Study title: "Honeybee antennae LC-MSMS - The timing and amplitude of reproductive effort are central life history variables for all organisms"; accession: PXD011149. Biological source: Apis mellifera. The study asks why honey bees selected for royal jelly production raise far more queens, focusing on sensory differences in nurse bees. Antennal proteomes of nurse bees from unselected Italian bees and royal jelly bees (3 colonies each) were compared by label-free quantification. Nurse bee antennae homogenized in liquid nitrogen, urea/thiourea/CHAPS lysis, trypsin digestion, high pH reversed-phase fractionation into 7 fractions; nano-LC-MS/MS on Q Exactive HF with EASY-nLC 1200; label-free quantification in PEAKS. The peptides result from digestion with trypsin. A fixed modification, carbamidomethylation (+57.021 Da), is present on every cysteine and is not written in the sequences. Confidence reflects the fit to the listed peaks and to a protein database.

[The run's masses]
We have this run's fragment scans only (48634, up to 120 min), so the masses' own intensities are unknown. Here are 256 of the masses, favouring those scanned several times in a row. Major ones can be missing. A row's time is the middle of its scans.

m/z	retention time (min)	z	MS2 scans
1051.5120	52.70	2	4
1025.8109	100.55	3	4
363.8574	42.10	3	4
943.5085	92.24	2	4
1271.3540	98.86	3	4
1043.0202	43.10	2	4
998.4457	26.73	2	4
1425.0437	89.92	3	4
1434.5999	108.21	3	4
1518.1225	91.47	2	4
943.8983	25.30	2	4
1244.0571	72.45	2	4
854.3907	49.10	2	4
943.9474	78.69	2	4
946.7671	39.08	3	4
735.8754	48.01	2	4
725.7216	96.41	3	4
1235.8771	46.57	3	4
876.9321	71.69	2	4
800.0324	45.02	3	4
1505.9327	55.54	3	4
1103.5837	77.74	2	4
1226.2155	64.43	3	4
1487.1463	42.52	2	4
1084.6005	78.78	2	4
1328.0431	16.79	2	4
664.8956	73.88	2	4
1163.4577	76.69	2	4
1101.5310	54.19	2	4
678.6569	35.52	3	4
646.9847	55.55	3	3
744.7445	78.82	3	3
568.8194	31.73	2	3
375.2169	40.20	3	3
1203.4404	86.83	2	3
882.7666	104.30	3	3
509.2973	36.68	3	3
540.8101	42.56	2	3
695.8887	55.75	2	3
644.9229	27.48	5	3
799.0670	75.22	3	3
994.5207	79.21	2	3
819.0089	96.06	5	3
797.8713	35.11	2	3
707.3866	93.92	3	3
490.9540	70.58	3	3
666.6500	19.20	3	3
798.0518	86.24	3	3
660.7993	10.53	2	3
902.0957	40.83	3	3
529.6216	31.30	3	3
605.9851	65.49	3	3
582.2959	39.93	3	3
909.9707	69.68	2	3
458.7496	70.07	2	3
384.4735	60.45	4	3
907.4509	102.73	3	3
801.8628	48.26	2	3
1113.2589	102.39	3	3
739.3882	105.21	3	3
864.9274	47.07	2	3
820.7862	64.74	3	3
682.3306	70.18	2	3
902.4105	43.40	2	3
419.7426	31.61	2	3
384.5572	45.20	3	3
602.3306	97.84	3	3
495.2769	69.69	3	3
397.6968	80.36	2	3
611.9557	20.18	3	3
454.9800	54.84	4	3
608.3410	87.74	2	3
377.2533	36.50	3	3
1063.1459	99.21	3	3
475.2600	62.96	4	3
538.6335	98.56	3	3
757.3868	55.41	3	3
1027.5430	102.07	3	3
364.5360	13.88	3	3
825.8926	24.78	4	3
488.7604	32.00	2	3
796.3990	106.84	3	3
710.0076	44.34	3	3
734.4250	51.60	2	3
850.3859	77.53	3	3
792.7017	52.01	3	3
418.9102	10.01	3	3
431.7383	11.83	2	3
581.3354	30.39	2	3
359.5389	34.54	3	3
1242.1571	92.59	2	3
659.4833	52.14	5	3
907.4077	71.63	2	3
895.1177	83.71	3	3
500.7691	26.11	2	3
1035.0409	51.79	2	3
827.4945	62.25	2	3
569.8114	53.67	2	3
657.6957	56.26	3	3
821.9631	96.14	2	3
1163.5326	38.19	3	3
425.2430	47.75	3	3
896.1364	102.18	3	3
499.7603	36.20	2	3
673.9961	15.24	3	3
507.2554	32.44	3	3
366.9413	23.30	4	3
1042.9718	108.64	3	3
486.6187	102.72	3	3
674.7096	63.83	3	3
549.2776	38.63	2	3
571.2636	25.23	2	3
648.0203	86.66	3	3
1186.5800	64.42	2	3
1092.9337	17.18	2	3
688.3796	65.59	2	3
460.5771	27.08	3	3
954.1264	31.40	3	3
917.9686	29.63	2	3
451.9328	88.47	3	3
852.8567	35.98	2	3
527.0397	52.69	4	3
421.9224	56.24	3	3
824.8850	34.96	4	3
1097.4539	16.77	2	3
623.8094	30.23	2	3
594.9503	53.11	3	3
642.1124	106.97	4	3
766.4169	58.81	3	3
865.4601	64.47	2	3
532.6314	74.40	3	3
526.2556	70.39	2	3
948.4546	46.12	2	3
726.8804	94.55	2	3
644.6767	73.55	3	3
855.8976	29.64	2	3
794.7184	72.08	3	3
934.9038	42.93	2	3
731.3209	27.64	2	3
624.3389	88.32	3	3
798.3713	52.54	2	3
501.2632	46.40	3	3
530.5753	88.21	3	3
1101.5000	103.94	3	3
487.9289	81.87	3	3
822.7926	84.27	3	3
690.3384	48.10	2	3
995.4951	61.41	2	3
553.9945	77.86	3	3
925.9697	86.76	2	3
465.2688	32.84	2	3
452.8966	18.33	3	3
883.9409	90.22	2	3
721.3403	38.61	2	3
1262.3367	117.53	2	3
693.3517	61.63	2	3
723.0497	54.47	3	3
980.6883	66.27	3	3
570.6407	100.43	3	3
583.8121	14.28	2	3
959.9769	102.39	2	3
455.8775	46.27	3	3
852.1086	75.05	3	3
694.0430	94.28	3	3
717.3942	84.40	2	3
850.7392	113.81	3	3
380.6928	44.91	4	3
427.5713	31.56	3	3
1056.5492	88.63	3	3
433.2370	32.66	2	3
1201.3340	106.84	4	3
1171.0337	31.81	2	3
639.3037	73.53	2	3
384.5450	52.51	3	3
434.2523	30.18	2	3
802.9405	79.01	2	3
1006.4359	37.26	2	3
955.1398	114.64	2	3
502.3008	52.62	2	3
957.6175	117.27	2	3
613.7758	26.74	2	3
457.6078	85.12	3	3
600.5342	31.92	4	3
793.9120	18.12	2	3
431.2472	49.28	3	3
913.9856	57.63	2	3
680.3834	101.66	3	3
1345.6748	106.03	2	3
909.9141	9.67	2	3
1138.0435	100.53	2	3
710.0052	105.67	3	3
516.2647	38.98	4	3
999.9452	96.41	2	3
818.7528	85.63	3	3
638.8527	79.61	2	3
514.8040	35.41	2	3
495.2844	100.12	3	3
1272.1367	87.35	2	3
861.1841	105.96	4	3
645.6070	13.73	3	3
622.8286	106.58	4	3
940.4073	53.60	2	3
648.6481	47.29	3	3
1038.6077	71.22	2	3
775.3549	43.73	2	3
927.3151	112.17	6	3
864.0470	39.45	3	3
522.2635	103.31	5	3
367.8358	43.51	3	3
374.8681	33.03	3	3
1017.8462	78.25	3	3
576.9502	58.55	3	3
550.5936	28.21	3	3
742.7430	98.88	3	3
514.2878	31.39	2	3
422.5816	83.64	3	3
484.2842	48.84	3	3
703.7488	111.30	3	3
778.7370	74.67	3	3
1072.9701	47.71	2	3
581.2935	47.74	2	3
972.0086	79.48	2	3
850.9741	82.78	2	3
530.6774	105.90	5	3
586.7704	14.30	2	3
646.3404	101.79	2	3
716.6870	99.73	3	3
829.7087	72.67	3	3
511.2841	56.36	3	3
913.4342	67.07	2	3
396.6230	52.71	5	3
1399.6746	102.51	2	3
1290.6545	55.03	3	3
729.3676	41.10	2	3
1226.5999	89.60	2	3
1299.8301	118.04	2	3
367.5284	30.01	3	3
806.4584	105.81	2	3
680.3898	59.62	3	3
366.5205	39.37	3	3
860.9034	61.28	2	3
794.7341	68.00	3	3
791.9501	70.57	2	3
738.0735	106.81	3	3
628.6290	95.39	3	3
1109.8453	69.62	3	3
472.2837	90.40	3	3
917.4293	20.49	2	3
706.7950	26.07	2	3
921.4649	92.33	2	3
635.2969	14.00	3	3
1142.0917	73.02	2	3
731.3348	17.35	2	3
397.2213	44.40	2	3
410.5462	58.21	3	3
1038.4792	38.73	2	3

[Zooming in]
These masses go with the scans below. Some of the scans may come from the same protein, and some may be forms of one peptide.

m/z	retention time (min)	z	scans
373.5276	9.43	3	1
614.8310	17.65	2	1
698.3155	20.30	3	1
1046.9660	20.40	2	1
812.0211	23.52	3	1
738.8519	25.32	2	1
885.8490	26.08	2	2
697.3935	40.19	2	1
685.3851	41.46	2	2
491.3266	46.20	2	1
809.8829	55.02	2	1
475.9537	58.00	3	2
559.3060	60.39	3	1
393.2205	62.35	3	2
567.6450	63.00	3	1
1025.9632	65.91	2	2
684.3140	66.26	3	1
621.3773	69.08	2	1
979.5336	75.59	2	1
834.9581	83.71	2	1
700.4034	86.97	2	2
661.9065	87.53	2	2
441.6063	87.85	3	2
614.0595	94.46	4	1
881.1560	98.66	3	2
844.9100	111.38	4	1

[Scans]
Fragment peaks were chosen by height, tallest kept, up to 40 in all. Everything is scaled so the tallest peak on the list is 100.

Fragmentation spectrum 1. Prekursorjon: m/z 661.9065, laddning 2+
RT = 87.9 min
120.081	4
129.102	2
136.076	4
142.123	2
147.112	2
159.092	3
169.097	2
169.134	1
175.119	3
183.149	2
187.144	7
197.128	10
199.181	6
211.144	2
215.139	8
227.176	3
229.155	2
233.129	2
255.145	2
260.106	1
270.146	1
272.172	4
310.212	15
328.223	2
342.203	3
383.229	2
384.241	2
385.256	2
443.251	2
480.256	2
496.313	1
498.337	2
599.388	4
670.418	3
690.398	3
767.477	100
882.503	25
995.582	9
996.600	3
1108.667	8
Explained peaks: y1 = 175.119, y2 = 272.172, y3 = 385.256, y4 = 498.337, y5 = 599.388, y6 = 670.418, y7 = 767.477, y7^2 = 384.241, y8 = 882.503, y9 = 995.582, y10 = 1108.667, b2 = 215.139, b3 = 328.223, y2-17 = 255.145, b2-18 = 197.128, b3-18 = 310.212, a2 = 187.144, PA internal = 169.097, LP-28 internal = 183.149, LI-28 internal = 199.181, LP internal = 211.144, LI internal = 227.176, PAT internal = 270.146, LID internal = 342.203, PATL internal = 383.229, TLID internal = 443.251, PATLL internal = 496.313
Candidate: LTLIDPATLLPR, probability 99%
From: Cullin-associated NEDD8-dissociated protein 1 isoform X1 (409918, A0A7M7R447)

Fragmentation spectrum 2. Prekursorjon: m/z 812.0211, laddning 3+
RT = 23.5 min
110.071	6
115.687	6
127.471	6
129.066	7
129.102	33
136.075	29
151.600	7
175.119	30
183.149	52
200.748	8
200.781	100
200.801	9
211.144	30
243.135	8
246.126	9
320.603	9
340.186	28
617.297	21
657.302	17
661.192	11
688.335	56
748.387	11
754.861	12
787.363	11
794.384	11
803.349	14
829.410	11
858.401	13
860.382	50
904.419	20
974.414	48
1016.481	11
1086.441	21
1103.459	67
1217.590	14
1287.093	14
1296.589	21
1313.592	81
Explained peaks: y1 = 175.119, y5 = 617.297, y6 = 688.335, y7 = 803.349, y8 = 860.382, y9 = 974.414, y10 = 1103.459, y12 = 1313.592, y12^2 = 657.302, y10-17 = 1086.441, y12-17 = 1296.589, AG internal = 129.066, IP-28 internal = 183.149, IP internal = 211.144, PIE internal = 340.186
Candidate: GGGDNVSSSSCIPIENGDAGQQER, probability 90%
From: protein-serine/threonine phosphatase (552412, A0A7M7H266)

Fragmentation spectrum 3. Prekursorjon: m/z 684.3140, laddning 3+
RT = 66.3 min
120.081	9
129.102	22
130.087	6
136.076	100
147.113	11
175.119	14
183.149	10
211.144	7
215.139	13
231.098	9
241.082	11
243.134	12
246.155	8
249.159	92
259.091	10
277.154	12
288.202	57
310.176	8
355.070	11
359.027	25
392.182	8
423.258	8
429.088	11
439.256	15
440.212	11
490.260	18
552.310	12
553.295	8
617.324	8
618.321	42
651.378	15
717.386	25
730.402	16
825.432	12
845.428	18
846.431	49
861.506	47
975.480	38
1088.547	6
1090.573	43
Explained peaks: y1 = 175.119, y2 = 288.202, y4 = 490.260, y5 = 618.321, y6 = 717.386, y7 = 846.431, y8 = 975.480, y9 = 1088.547
Candidate: MSATEGQEELEEVQSDLR, probability 90%
From: GDT1 family protein (LOC551441, A0A7M7TFP4)

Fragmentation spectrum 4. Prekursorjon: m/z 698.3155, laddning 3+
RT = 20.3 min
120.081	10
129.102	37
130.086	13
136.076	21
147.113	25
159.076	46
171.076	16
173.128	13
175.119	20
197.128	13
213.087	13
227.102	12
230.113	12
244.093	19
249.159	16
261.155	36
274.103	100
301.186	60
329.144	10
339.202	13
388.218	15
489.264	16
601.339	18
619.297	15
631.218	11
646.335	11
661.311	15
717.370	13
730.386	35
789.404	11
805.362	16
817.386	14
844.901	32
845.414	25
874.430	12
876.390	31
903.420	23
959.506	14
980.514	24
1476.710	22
Explained peaks: y1 = 147.113, y3 = 301.186, y4 = 388.218, y5 = 489.264, y7 = 717.370, y9 = 959.506, y14 = 1476.710, y16^2 = 844.901, b2 = 159.076, b3 = 274.103, y1-18 = 129.102, y1-17 = 130.086, PD internal = 213.087, DVN internal = 329.144, PDSSED internal = 631.218
Candidate: SADMPDSSEDVNKEVTSPGK, probability 99%
From: protein-serine/threonine phosphatase (552412, A0A7M7H266)

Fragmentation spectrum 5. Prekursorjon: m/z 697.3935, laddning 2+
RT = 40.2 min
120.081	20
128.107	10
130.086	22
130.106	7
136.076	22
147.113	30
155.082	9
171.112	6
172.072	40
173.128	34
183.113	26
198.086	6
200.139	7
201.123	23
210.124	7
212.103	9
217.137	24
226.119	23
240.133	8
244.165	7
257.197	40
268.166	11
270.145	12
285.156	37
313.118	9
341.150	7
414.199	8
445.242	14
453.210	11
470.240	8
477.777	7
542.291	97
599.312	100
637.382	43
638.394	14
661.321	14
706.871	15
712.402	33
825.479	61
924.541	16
Explained peaks: y1 = 147.113, y5 = 445.242, y6 = 542.291, y7 = 599.312, y8 = 712.402, y9 = 825.479, y10 = 924.541, b2 = 172.072, b3 = 285.156, b5 = 470.240, y1-17 = 130.086, b5-17 = 453.210, GP internal = 155.082, GI internal = 171.112, LGP internal = 268.166
Candidate: NGINAVLLGPPGSGK, probability 99%
From: Adenylate kinase (551523, A0A7M7RAT2)

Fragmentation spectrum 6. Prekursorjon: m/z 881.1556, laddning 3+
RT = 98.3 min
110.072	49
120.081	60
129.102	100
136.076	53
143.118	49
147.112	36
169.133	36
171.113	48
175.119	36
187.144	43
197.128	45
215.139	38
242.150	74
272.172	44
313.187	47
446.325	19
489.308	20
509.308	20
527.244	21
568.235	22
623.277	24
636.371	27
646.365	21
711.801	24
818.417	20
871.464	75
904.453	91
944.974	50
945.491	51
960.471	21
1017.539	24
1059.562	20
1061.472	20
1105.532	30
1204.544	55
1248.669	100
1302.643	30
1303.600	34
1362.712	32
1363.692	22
Explained peaks: y1 = 147.112, y4 = 489.308, y11 = 1248.669, y12 = 1362.712, y17^2 = 944.974, b2 = 171.113, b3 = 242.150, b4 = 313.187, y1-18 = 129.102, b19-17^2 = 945.491, a2 = 143.118, PDADK internal = 527.244, imm. F = 120.081
Candidate: AVAALLTIPDADKNPSLSEFVTQIK, probability 90%
From: Cullin-associated NEDD8-dissociated protein 1 isoform X1 (409918, A0A7M7R447)

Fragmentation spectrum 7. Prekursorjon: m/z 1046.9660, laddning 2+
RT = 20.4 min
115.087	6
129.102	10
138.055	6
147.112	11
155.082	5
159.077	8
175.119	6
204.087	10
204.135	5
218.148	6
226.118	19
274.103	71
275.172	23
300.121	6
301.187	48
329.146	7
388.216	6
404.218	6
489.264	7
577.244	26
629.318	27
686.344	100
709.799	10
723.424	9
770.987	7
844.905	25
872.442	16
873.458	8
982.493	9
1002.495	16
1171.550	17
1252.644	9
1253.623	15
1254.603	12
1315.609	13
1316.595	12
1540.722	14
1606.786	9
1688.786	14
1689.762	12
The same neutral mass as scan 4, at another charge and at about the same time. The peaks in common include that scan's b2, b3, y1, y3, y4, y5 and y16^2.
Explained peaks: y1 = 147.112, y2 = 204.135, y3 = 301.187, y4 = 388.216, y5 = 489.264, y16 = 1688.786, y16^2 = 844.905, b2 = 159.077, b3 = 274.103, y1-18 = 129.102, y13-18^2 = 686.344, PG internal = 155.082, PDS internal = 300.121, DVN internal = 329.146
Candidate: SADMPDSSEDVNKEVTSPGK, probability 90%
From: protein-serine/threonine phosphatase (552412, A0A7M7H266)

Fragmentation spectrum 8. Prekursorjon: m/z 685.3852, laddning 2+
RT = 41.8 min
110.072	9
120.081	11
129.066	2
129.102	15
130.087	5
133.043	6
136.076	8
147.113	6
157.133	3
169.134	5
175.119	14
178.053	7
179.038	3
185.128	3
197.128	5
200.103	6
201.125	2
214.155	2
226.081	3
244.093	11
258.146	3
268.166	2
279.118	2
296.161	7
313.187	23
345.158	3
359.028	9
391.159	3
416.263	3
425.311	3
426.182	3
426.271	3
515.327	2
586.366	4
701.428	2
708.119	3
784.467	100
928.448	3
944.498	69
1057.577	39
Explained peaks: y1 = 175.119, y3 = 416.263, y4 = 515.327, y5 = 586.366, y7 = 784.467, y8 = 944.498, y9 = 1057.577, b2 = 185.128, b3 = 313.187, b4 = 426.271, b3-17 = 296.161, a2 = 157.133, AQ internal = 200.103, imm. C(cam) = 133.043
Candidate: LAQLCPTAVLQR, probability 99%
From: Cullin-associated NEDD8-dissociated protein 1 isoform X1 (409918, A0A7M7R447)

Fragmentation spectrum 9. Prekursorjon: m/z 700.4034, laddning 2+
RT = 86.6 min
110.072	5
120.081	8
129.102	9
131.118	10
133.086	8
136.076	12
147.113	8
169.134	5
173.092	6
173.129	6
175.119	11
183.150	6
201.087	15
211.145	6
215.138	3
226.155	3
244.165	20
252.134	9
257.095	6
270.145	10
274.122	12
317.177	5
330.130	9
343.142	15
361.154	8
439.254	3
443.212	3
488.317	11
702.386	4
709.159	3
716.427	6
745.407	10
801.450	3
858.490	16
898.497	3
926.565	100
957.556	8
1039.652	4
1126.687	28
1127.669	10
Explained peaks: y1 = 175.119, y4 = 488.317, y6 = 716.427, y8 = 926.565, y9 = 1039.652, y10 = 1126.687, b2 = 274.122, b3 = 361.154, b3-18 = 343.142, LP-28 internal = 183.150, LP internal = 211.145, TL internal = 215.138, PLLD internal = 439.254
Candidate: LCSLPLLDTLVR, probability 99%
From: Cullin-associated NEDD8-dissociated protein 1 isoform X1 (409918, A0A7M7R447)
Apparently also in the isolation window: AEELVLGDVVEVK (2+, m/z 700.39): y1 = 147.113, b2 = 201.087, b3 = 330.130, b4 = 443.212, y7 = 745.407, y8 = 858.490, y9 = 957.556

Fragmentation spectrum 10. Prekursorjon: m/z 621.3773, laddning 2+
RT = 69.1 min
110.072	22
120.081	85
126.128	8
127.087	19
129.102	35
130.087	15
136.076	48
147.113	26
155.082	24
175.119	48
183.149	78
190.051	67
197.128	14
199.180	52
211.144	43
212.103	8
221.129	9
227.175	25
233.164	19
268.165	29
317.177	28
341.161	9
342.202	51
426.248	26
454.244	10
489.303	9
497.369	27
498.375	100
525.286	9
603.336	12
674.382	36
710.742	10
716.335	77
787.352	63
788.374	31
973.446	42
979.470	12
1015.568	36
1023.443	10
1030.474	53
Explained peaks: y1 = 147.113, y5 = 489.303, y7 = 674.382, y10 = 1015.568, b2 = 227.175, b3 = 342.202, y1-18 = 129.102, y1-17 = 130.087, a2 = 199.180
Candidate: LLDLLANAGLTK, probability 99%
From: Zinc finger FYVE domain-containing protein 16 isoform X1 (413457, A0A7M7LNX9)

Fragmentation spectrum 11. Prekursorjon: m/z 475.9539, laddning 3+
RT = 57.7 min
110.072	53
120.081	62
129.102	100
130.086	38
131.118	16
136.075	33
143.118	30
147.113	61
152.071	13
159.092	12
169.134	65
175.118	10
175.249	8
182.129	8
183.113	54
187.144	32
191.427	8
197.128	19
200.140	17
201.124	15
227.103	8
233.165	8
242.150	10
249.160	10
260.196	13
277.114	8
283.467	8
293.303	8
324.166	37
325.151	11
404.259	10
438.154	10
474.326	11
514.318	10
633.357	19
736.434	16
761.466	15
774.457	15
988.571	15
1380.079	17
Explained peaks: y1 = 147.113, y2 = 260.196, y3^2 = 187.144, y4 = 474.326, y6 = 774.457, y8 = 988.571, b2 = 242.150, y1-18 = 129.102, y1-17 = 130.086, imm. H = 110.072, imm. Y = 136.075
Candidate: IQPVTLYHTLLK, probability 99%
From: protein-serine/threonine phosphatase (552412, A0A7M7H266)

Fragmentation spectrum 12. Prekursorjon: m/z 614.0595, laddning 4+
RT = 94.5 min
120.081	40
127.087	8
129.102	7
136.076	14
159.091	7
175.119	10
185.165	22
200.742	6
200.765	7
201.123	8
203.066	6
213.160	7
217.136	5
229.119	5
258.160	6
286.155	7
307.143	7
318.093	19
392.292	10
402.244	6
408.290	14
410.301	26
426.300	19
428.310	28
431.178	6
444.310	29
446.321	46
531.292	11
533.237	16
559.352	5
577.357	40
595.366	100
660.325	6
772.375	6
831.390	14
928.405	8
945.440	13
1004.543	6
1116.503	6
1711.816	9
Explained peaks: y2 = 307.143, y4 = 533.237, y14 = 1711.816, b2 = 213.160, y1-18 = 129.102, a2 = 185.165
Candidate: LVSDDLVVNMIDHNLNKPECK, probability 60%
From: Adenylate kinase (551523, A0A7M7RAT2), if the peptide is right
Apparently also in the isolation window: VWFSDLFNGNEELNR (3+, m/z 613.96): y1 = 175.119, b2 = 286.155, y3 = 402.244, y4 = 531.292, y7 = 831.390, y8 = 945.440

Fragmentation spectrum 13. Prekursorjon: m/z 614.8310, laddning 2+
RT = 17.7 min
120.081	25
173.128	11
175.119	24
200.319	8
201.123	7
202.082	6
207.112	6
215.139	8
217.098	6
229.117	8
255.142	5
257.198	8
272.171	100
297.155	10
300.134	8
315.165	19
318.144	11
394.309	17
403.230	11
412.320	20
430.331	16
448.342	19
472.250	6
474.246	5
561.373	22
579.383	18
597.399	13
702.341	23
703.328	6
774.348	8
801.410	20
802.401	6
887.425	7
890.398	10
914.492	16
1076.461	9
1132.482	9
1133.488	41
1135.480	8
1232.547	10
Explained peaks: y5 = 403.230, y8 = 702.341, y9 = 801.410, y10 = 914.492, b2 = 202.082, b3 = 315.165, y2-17 = 201.123, b3-18 = 297.155
Candidate: NSIIVSPDAGGAK, probability 90%
From: ribose-phosphate diphosphokinase (551448, A0A7M7L1Z3)

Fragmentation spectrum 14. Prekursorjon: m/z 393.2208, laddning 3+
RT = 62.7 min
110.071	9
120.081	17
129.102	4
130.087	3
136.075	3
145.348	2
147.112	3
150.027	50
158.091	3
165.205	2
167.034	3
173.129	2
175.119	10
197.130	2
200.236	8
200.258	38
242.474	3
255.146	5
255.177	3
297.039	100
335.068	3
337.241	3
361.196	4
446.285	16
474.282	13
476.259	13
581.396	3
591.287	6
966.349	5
Explained peaks: y1 = 175.119, y4 = 476.259, y5 = 591.287, b3 = 361.196, b4 = 474.282, y1-17 = 158.091, y2-17 = 255.146, a4 = 446.285, imm. F = 120.081
Candidate: RGFLLDGFPR, probability 99%
From: Adenylate kinase (551523, A0A7M7RAT2)

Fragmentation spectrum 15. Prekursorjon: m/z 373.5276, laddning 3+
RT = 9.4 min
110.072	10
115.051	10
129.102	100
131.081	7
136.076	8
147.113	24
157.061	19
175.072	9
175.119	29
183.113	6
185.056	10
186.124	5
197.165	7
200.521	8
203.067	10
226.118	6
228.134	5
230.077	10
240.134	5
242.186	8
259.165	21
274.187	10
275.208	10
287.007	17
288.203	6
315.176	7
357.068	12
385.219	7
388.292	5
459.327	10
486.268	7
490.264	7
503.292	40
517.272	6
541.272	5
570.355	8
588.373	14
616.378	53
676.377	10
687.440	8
Explained peaks: y1 = 147.113, y2 = 275.208, y3 = 388.292, y4 = 459.327, y5 = 588.373, y6 = 687.440, b2 = 203.067, y1-18 = 129.102, b2-18 = 185.056, a2 = 175.072
Candidate: SDDNVEALKK, probability 99%
From: Adenylate kinase (551523, A0A7M7RAT2)

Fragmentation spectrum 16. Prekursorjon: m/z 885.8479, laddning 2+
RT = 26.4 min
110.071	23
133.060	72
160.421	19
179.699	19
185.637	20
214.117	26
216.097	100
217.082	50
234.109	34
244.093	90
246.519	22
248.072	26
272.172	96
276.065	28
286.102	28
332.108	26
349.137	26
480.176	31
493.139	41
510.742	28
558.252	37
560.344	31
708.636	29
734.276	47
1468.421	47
Explained peaks: y2 = 234.109, y3 = 349.137, y4 = 480.176, b2 = 276.065, b7 = 734.276, y2-18 = 216.097, y2-17 = 217.082, y3-17 = 332.108, a2 = 248.072
Candidate: DCTGSNVNETNVMDQS, probability 90%
From: Cullin-associated NEDD8-dissociated protein 1 isoform X1 (409918, A0A7M7R447)

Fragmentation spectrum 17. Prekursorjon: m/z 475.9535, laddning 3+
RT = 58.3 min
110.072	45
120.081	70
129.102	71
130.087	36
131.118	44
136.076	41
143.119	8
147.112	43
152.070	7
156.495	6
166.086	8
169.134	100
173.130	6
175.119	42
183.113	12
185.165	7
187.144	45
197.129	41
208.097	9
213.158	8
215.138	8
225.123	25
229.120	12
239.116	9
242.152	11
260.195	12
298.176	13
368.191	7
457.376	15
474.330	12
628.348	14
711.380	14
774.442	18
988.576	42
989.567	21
The same precursor as scan 11. Shared peaks include scan 11's b2, y1, y2, y3^2, y4, y6 and y8.
Explained peaks: y1 = 147.112, y2 = 260.195, y3^2 = 187.144, y4 = 474.330, y6 = 774.442, y8 = 988.576, b2 = 242.152, y1-18 = 129.102, y1-17 = 130.087, b2-17 = 225.123, PVT internal = 298.176, PVTLYH internal = 711.380, imm. H = 110.072, imm. Y = 136.076
Candidate: IQPVTLYHTLLK, probability 99%
From: protein-serine/threonine phosphatase (552412, A0A7M7H266)

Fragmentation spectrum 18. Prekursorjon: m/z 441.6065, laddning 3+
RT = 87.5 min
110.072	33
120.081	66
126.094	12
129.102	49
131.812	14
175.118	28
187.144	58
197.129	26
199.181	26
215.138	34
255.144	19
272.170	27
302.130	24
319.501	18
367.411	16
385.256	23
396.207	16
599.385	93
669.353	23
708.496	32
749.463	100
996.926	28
The same neutral mass as scan 1, in a different charge state and at about the same time. Shared peaks include scan 1's b2, y1, y2, y3 and y5.
Explained peaks: y1 = 175.118, y2 = 272.170, y3 = 385.256, y5 = 599.385, b2 = 215.138, y2-17 = 255.144, y7-18 = 749.463, b2-18 = 197.129, a2 = 187.144
Candidate: LTLIDPATLLPR, probability 90%
From: Cullin-associated NEDD8-dissociated protein 1 isoform X1 (409918, A0A7M7R447)

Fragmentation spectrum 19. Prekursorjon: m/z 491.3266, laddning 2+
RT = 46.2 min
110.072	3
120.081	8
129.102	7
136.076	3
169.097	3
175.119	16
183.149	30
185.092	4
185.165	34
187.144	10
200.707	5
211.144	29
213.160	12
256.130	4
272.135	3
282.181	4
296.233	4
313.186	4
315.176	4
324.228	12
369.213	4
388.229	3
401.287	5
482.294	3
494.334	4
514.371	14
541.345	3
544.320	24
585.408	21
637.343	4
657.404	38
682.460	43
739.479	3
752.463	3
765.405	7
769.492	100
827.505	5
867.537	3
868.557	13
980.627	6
Explained peaks: y1 = 175.119, y3 = 401.287, y4 = 514.371, y5 = 585.408, y6 = 682.460, y7 = 769.492, y8 = 868.557, b2 = 213.160, y7-17 = 752.463, b3-18 = 282.181, a2 = 185.165, PA internal = 169.097, SP internal = 185.092, SPA internal = 256.130, SPAL internal = 369.213
Candidate: IVSPALILR, probability 99%
From: Cullin-associated NEDD8-dissociated protein 1 isoform X1 (409918, A0A7M7R447)

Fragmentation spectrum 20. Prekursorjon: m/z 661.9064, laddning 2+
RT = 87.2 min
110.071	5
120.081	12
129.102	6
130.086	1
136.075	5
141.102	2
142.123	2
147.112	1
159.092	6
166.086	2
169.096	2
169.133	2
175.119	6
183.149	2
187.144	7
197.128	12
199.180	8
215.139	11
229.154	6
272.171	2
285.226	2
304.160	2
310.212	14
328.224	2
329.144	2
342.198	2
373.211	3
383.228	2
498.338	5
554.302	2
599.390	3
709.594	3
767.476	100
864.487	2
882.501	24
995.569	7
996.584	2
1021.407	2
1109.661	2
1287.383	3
The same precursor as scan 1. Shared peaks include scan 1's b2, b3, y1, y2, y4, y5, y7 and y8.
Explained peaks: y1 = 175.119, y2 = 272.171, y4 = 498.338, y5 = 599.390, y7 = 767.476, y8 = 882.501, b2 = 215.139, b3 = 328.224, y8-18 = 864.487, b2-18 = 197.128, b3-18 = 310.212, a2 = 187.144, PA-28 internal = 141.102, PA internal = 169.096, PATL internal = 383.228
Candidate: LTLIDPATLLPR, probability 99%
From: Cullin-associated NEDD8-dissociated protein 1 isoform X1 (409918, A0A7M7R447)

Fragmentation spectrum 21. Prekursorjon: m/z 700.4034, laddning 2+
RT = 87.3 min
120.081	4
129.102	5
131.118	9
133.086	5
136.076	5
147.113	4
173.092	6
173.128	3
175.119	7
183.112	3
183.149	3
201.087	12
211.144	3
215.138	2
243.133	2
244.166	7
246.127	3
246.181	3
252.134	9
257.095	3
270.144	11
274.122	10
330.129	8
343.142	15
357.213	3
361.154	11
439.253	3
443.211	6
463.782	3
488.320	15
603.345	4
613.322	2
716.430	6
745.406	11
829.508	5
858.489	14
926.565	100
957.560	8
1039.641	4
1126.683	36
Same precursor as scan 9. The peaks in common include scan 9's b2, b3, y1, y4, y6, y8, y9 and y10.
Explained peaks: y1 = 175.119, y4 = 488.320, y5 = 603.345, y6 = 716.430, y7 = 829.508, y8 = 926.565, y8^2 = 463.782, y9 = 1039.641, y10 = 1126.683, b2 = 274.122, b3 = 361.154, b3-18 = 343.142, a2 = 246.127, LP-28 internal = 183.149, LP internal = 211.144, TL internal = 215.138, PLLD internal = 439.253
Candidate: LCSLPLLDTLVR, probability 99%
From: Cullin-associated NEDD8-dissociated protein 1 isoform X1 (409918, A0A7M7R447)

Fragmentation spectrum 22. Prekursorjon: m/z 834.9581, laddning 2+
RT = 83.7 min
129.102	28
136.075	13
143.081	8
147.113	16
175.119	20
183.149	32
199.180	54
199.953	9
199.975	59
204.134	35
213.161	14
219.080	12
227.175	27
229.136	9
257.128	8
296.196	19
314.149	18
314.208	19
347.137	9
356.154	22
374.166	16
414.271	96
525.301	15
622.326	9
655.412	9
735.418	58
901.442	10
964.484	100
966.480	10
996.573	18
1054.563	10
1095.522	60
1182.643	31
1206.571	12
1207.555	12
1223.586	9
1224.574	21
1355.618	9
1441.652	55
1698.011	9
Explained peaks: y1 = 147.113, y2 = 204.134, y4 = 414.271, y6 = 655.412, y9 = 996.573, b4 = 374.166, y1-18 = 129.102, y5-17 = 525.301, b4-18 = 356.154
Candidate: SANTLWNNLLQPIGK, probability 99%
From: Phospholipase B1, membrane-associated (551805, A0A7M7RAV8)
Apparently also in the isolation window: IISMQMGGDLGQVYR (2+, m/z 834.42): y1 = 175.119, b2 = 227.175, b3 = 314.208, y5 = 622.326, y6 = 735.418, y9 = 964.484, y10 = 1095.522, y11 = 1223.586, y13 = 1441.652

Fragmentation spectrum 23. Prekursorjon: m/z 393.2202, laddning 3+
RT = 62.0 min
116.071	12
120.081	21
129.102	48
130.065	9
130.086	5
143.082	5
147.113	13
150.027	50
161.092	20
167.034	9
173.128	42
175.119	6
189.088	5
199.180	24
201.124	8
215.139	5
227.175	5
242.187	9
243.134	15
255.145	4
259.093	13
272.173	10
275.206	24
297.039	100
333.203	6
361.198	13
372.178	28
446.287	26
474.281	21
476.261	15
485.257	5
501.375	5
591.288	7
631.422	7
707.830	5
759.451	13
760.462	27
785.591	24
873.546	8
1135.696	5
Same precursor as scan 14. The peaks in common include scan 14's b3, b4, y1, y4 and y5.
Explained peaks: y1 = 175.119, y2 = 272.173, y4 = 476.261, y5 = 591.288, b3 = 361.198, b4 = 474.281, y2-17 = 255.145, a3 = 333.203, a4 = 446.287, imm. F = 120.081
Candidate: RGFLLDGFPR, probability 99%
From: Adenylate kinase (551523, A0A7M7RAT2)

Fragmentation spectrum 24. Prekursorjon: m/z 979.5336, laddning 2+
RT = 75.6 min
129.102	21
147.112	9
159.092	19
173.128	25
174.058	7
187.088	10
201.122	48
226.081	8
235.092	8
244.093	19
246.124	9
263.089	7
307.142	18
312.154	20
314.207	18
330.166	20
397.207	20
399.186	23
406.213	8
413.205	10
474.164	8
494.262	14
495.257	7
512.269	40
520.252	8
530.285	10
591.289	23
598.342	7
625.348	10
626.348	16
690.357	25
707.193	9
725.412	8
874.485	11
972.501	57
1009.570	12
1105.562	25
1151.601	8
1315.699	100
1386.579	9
Explained peaks: y1 = 147.112, y2 = 307.142, y3 = 406.213, y4 = 520.252, y5 = 591.289, y6 = 690.357, y8 = 874.485, y11 = 1105.562, y13 = 1315.699, b2 = 201.122, b3 = 314.207, b5 = 530.285, y1-18 = 129.102, b5-18 = 512.269, b6-18 = 625.348, a2 = 173.128, ISE-18 internal = 312.154, ISE internal = 330.166
Candidate: TVISELPLGSSALVANVCK, probability 99%
From: Cullin-associated NEDD8-dissociated protein 1 isoform X1 (409918, A0A7M7R447)

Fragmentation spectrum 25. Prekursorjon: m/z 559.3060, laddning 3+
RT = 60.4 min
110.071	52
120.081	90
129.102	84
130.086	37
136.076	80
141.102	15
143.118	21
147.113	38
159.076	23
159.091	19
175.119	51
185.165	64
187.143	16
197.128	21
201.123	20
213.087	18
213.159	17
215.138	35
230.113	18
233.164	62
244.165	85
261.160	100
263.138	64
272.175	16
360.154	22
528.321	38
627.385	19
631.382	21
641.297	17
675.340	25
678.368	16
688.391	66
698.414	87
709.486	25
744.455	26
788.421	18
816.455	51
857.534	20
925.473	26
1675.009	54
Explained peaks: y1 = 147.113, y2 = 244.165, y6 = 627.385, y7 = 698.414, b2 = 159.076, b3 = 230.113, y1-18 = 129.102, y1-17 = 130.086, imm. Y = 136.076
Candidate: SAASYTLGNIAVGNLPK, probability 90%
From: Cullin-associated NEDD8-dissociated protein 1 isoform X1 (409918, A0A7M7R447)

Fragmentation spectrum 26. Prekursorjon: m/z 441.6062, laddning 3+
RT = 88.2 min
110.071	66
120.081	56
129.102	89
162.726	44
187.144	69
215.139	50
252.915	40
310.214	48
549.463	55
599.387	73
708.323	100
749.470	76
Explained peaks: y5 = 599.387, b2 = 215.139, y7-18 = 749.470, b3-18 = 310.214, a2 = 187.144
Candidate: LTLIDPATLLPR, probability 60%
From: Cullin-associated NEDD8-dissociated protein 1 isoform X1 (409918, A0A7M7R447), if the peptide is right

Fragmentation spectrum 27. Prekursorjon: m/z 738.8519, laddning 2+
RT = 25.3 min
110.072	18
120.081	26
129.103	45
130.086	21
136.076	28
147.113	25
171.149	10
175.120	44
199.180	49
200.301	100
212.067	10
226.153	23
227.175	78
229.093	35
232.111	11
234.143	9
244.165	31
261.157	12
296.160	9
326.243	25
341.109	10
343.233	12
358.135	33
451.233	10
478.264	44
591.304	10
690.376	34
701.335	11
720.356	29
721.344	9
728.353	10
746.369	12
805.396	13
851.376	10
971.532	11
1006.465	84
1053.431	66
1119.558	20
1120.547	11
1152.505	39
Explained peaks: y1 = 175.120, y5 = 591.304, y6 = 690.376, y7 = 805.396, y9 = 1006.465, y10 = 1119.558, b2 = 229.093, b3 = 358.135, b2-17 = 212.067, b3-17 = 341.109
Candidate: NNEISNDVTSIDR, probability 99%
From: Uncharacterized protein LOC102654994 (LOC102654994, A0A7M7MGW9)

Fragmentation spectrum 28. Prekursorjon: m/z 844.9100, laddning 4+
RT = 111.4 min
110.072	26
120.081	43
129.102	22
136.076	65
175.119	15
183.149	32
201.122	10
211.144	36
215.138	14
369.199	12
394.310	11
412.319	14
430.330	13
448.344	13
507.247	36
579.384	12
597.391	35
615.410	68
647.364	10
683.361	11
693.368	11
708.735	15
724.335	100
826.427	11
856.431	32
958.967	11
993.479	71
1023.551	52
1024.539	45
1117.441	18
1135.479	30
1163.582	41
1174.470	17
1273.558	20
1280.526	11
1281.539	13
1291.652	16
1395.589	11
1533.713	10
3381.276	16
Explained peaks: y1 = 175.119, y6 = 693.368, y7 = 856.431, y11 = 1291.652, y16^2 = 958.967, b9 = 1135.479, imm. H = 110.072, imm. Y = 136.076
Candidate: LCTYHTETEPLIDYYALQGIHYYVNAAR at M+2, probability 90%
From: Adenylate kinase (551523, A0A7M7RAT2)

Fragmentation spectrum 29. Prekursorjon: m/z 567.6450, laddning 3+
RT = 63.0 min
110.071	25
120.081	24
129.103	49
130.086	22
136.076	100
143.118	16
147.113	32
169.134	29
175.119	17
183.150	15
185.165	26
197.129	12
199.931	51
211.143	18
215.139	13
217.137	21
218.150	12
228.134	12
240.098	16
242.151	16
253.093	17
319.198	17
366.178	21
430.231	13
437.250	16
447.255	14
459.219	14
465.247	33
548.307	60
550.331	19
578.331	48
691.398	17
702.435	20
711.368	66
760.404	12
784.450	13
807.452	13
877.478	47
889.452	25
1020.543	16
Explained peaks: y1 = 147.113, y2 = 218.150, y3 = 319.198, y4 = 447.255, y5 = 548.307, y6 = 711.368, b4 = 465.247, b5 = 578.331, b8 = 877.478, y1-18 = 129.103, y1-17 = 130.086, y4-17 = 430.231, a2 = 185.165, a4 = 437.250, a5 = 550.331, DH internal = 253.093, DHL internal = 366.178, imm. H = 110.071, imm. Y = 136.076
Candidate: LVDHLLEGLYTQTAK, probability 99%
From: Cullin-associated NEDD8-dissociated protein 1 isoform X1 (409918, A0A7M7R447)

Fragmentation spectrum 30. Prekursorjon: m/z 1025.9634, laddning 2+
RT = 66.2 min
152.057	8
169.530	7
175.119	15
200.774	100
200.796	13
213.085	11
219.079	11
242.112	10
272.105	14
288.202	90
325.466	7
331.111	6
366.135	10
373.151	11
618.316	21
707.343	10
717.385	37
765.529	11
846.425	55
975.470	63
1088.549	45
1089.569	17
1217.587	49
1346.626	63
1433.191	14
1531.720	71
Same neutral mass as scan 3, at another charge and at about the same time. Recurring here: that scan's y1, y2, y5, y6, y7, y8 and y9.
Explained peaks: y1 = 175.119, y2 = 288.202, y5 = 618.316, y6 = 717.385, y7 = 846.425, y8 = 975.470, y9 = 1088.549, y10 = 1217.587, y11 = 1346.626, y13 = 1531.720, b2 = 219.079, b3-18 = 272.105, b4-18 = 373.151
Candidate: MSATEGQEELEEVQSDLR, probability 99%
From: GDT1 family protein (LOC551441, A0A7M7TFP4)

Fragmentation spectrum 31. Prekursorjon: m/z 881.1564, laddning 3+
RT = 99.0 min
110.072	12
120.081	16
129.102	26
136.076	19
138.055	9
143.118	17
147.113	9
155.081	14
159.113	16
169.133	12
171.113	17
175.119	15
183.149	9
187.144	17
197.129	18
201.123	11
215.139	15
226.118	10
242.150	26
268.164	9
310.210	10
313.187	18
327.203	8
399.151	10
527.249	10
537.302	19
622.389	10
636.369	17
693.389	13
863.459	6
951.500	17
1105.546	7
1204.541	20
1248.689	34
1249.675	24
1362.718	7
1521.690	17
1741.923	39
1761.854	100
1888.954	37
Same precursor as scan 6. Recurring here: scan 6's b2, b3, b4, y1, y11 and y12.
Explained peaks: y1 = 147.113, y8 = 951.500, y11 = 1248.689, y12 = 1362.718, y17 = 1888.954, b2 = 171.113, b3 = 242.150, b4 = 313.187, y1-18 = 129.102, b7-18 = 622.389, a2 = 143.118, PDAD internal = 399.151, PDADK internal = 527.249, imm. F = 120.081
Candidate: AVAALLTIPDADKNPSLSEFVTQIK, probability 90%
From: Cullin-associated NEDD8-dissociated protein 1 isoform X1 (409918, A0A7M7R447)

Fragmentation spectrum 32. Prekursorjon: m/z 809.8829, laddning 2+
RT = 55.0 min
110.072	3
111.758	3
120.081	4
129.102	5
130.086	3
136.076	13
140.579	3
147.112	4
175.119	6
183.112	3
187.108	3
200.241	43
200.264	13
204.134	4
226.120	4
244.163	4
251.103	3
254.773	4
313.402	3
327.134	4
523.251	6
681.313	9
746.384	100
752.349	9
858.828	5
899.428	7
Explained peaks: none made
Candidate: no confident match

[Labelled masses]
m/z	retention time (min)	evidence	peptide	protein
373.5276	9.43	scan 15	SDDNVEALKK	Adenylate kinase (A0A7M7RAT2)
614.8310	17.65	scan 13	NSIIVSPDAGGAK	ribose-phosphate diphosphokinase (A0A7M7L1Z3)
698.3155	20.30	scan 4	SADMPDSSEDVNKEVTSPGK	protein-serine/threonine phosphatase (A0A7M7H266)
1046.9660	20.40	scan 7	SADMPDSSEDVNKEVTSPGK	protein-serine/threonine phosphatase (A0A7M7H266)
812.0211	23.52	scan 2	GGGDNVSSSSCIPIENGDAGQQER	protein-serine/threonine phosphatase (A0A7M7H266)
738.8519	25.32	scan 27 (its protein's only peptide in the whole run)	NNEISNDVTSIDR	Uncharacterized protein LOC102654994 (A0A7M7MGW9) (rests on one peptide)
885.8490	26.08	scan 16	DCTGSNVNETNVMDQS	Cullin-associated NEDD8-dissociated protein 1 isoform X1 (A0A7M7R447)
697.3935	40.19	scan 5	NGINAVLLGPPGSGK	Adenylate kinase (A0A7M7RAT2)
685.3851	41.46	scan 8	LAQLCPTAVLQR	Cullin-associated NEDD8-dissociated protein 1 isoform X1 (A0A7M7R447)
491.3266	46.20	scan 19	IVSPALILR	Cullin-associated NEDD8-dissociated protein 1 isoform X1 (A0A7M7R447)
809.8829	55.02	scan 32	unknown	-
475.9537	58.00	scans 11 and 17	IQPVTLYHTLLK	protein-serine/threonine phosphatase (A0A7M7H266)
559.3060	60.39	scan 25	SAASYTLGNIAVGNLPK	Cullin-associated NEDD8-dissociated protein 1 isoform X1 (A0A7M7R447)
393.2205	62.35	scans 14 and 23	RGFLLDGFPR	Adenylate kinase (A0A7M7RAT2)
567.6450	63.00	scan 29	LVDHLLEGLYTQTAK	Cullin-associated NEDD8-dissociated protein 1 isoform X1 (A0A7M7R447)
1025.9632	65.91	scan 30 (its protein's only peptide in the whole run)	MSATEGQEELEEVQSDLR	GDT1 family protein (A0A7M7TFP4) (rests on one peptide)
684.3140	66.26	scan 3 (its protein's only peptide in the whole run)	MSATEGQEELEEVQSDLR	GDT1 family protein (A0A7M7TFP4) (rests on one peptide)
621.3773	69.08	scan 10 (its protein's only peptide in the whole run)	LLDLLANAGLTK	Zinc finger FYVE domain-containing protein 16 isoform X1 (A0A7M7LNX9) (rests on one peptide)
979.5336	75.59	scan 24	TVISELPLGSSALVANVCK	Cullin-associated NEDD8-dissociated protein 1 isoform X1 (A0A7M7R447)
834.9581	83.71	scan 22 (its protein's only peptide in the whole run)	SANTLWNNLLQPIGK	Phospholipase B1, membrane-associated (A0A7M7RAV8) (rests on one peptide)
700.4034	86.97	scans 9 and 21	LCSLPLLDTLVR	Cullin-associated NEDD8-dissociated protein 1 isoform X1 (A0A7M7R447)
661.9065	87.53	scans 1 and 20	LTLIDPATLLPR	Cullin-associated NEDD8-dissociated protein 1 isoform X1 (A0A7M7R447)
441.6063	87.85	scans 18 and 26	LTLIDPATLLPR	Cullin-associated NEDD8-dissociated protein 1 isoform X1 (A0A7M7R447)
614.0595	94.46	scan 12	LVSDDLVVNMIDHNLNKPECK (uncertain)	Adenylate kinase (A0A7M7RAT2), if the peptide is right
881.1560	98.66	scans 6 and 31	AVAALLTIPDADKNPSLSEFVTQIK	Cullin-associated NEDD8-dissociated protein 1 isoform X1 (A0A7M7R447)
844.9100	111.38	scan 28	LCTYHTETEPLIDYYALQGIHYYVNAAR at M+2	Adenylate kinase (A0A7M7RAT2)

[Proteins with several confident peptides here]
- Scans 1, 6, 8, 9, 16, 18, 19, 20, 21, 24, 25, 29 and 31: 9 peptides of Cullin-associated NEDD8-dissociated protein 1 isoform X1 (409918, A0A7M7R447). These scans cover residues 112-130, 212-226, 375-383, 669-680, 871-887, 960-971, 1132-1143, 1181-1205 and 1220-1235 of its 1235 residues. Scan 26 may belong here too.
- Scans 2, 4, 7, 11 and 17: 3 peptides of protein-serine/threonine phosphatase (552412, A0A7M7H266). These scans cover residues 268-287, 316-339 and 348-359 of its 663 residues.
- Scans 5, 14, 15, 23 and 28: 4 peptides of Adenylate kinase (551523, A0A7M7RAT2). These scans cover residues 22-36, 102-111, 184-193 and 195-222 of its 252 residues. Scan 12 may belong here too.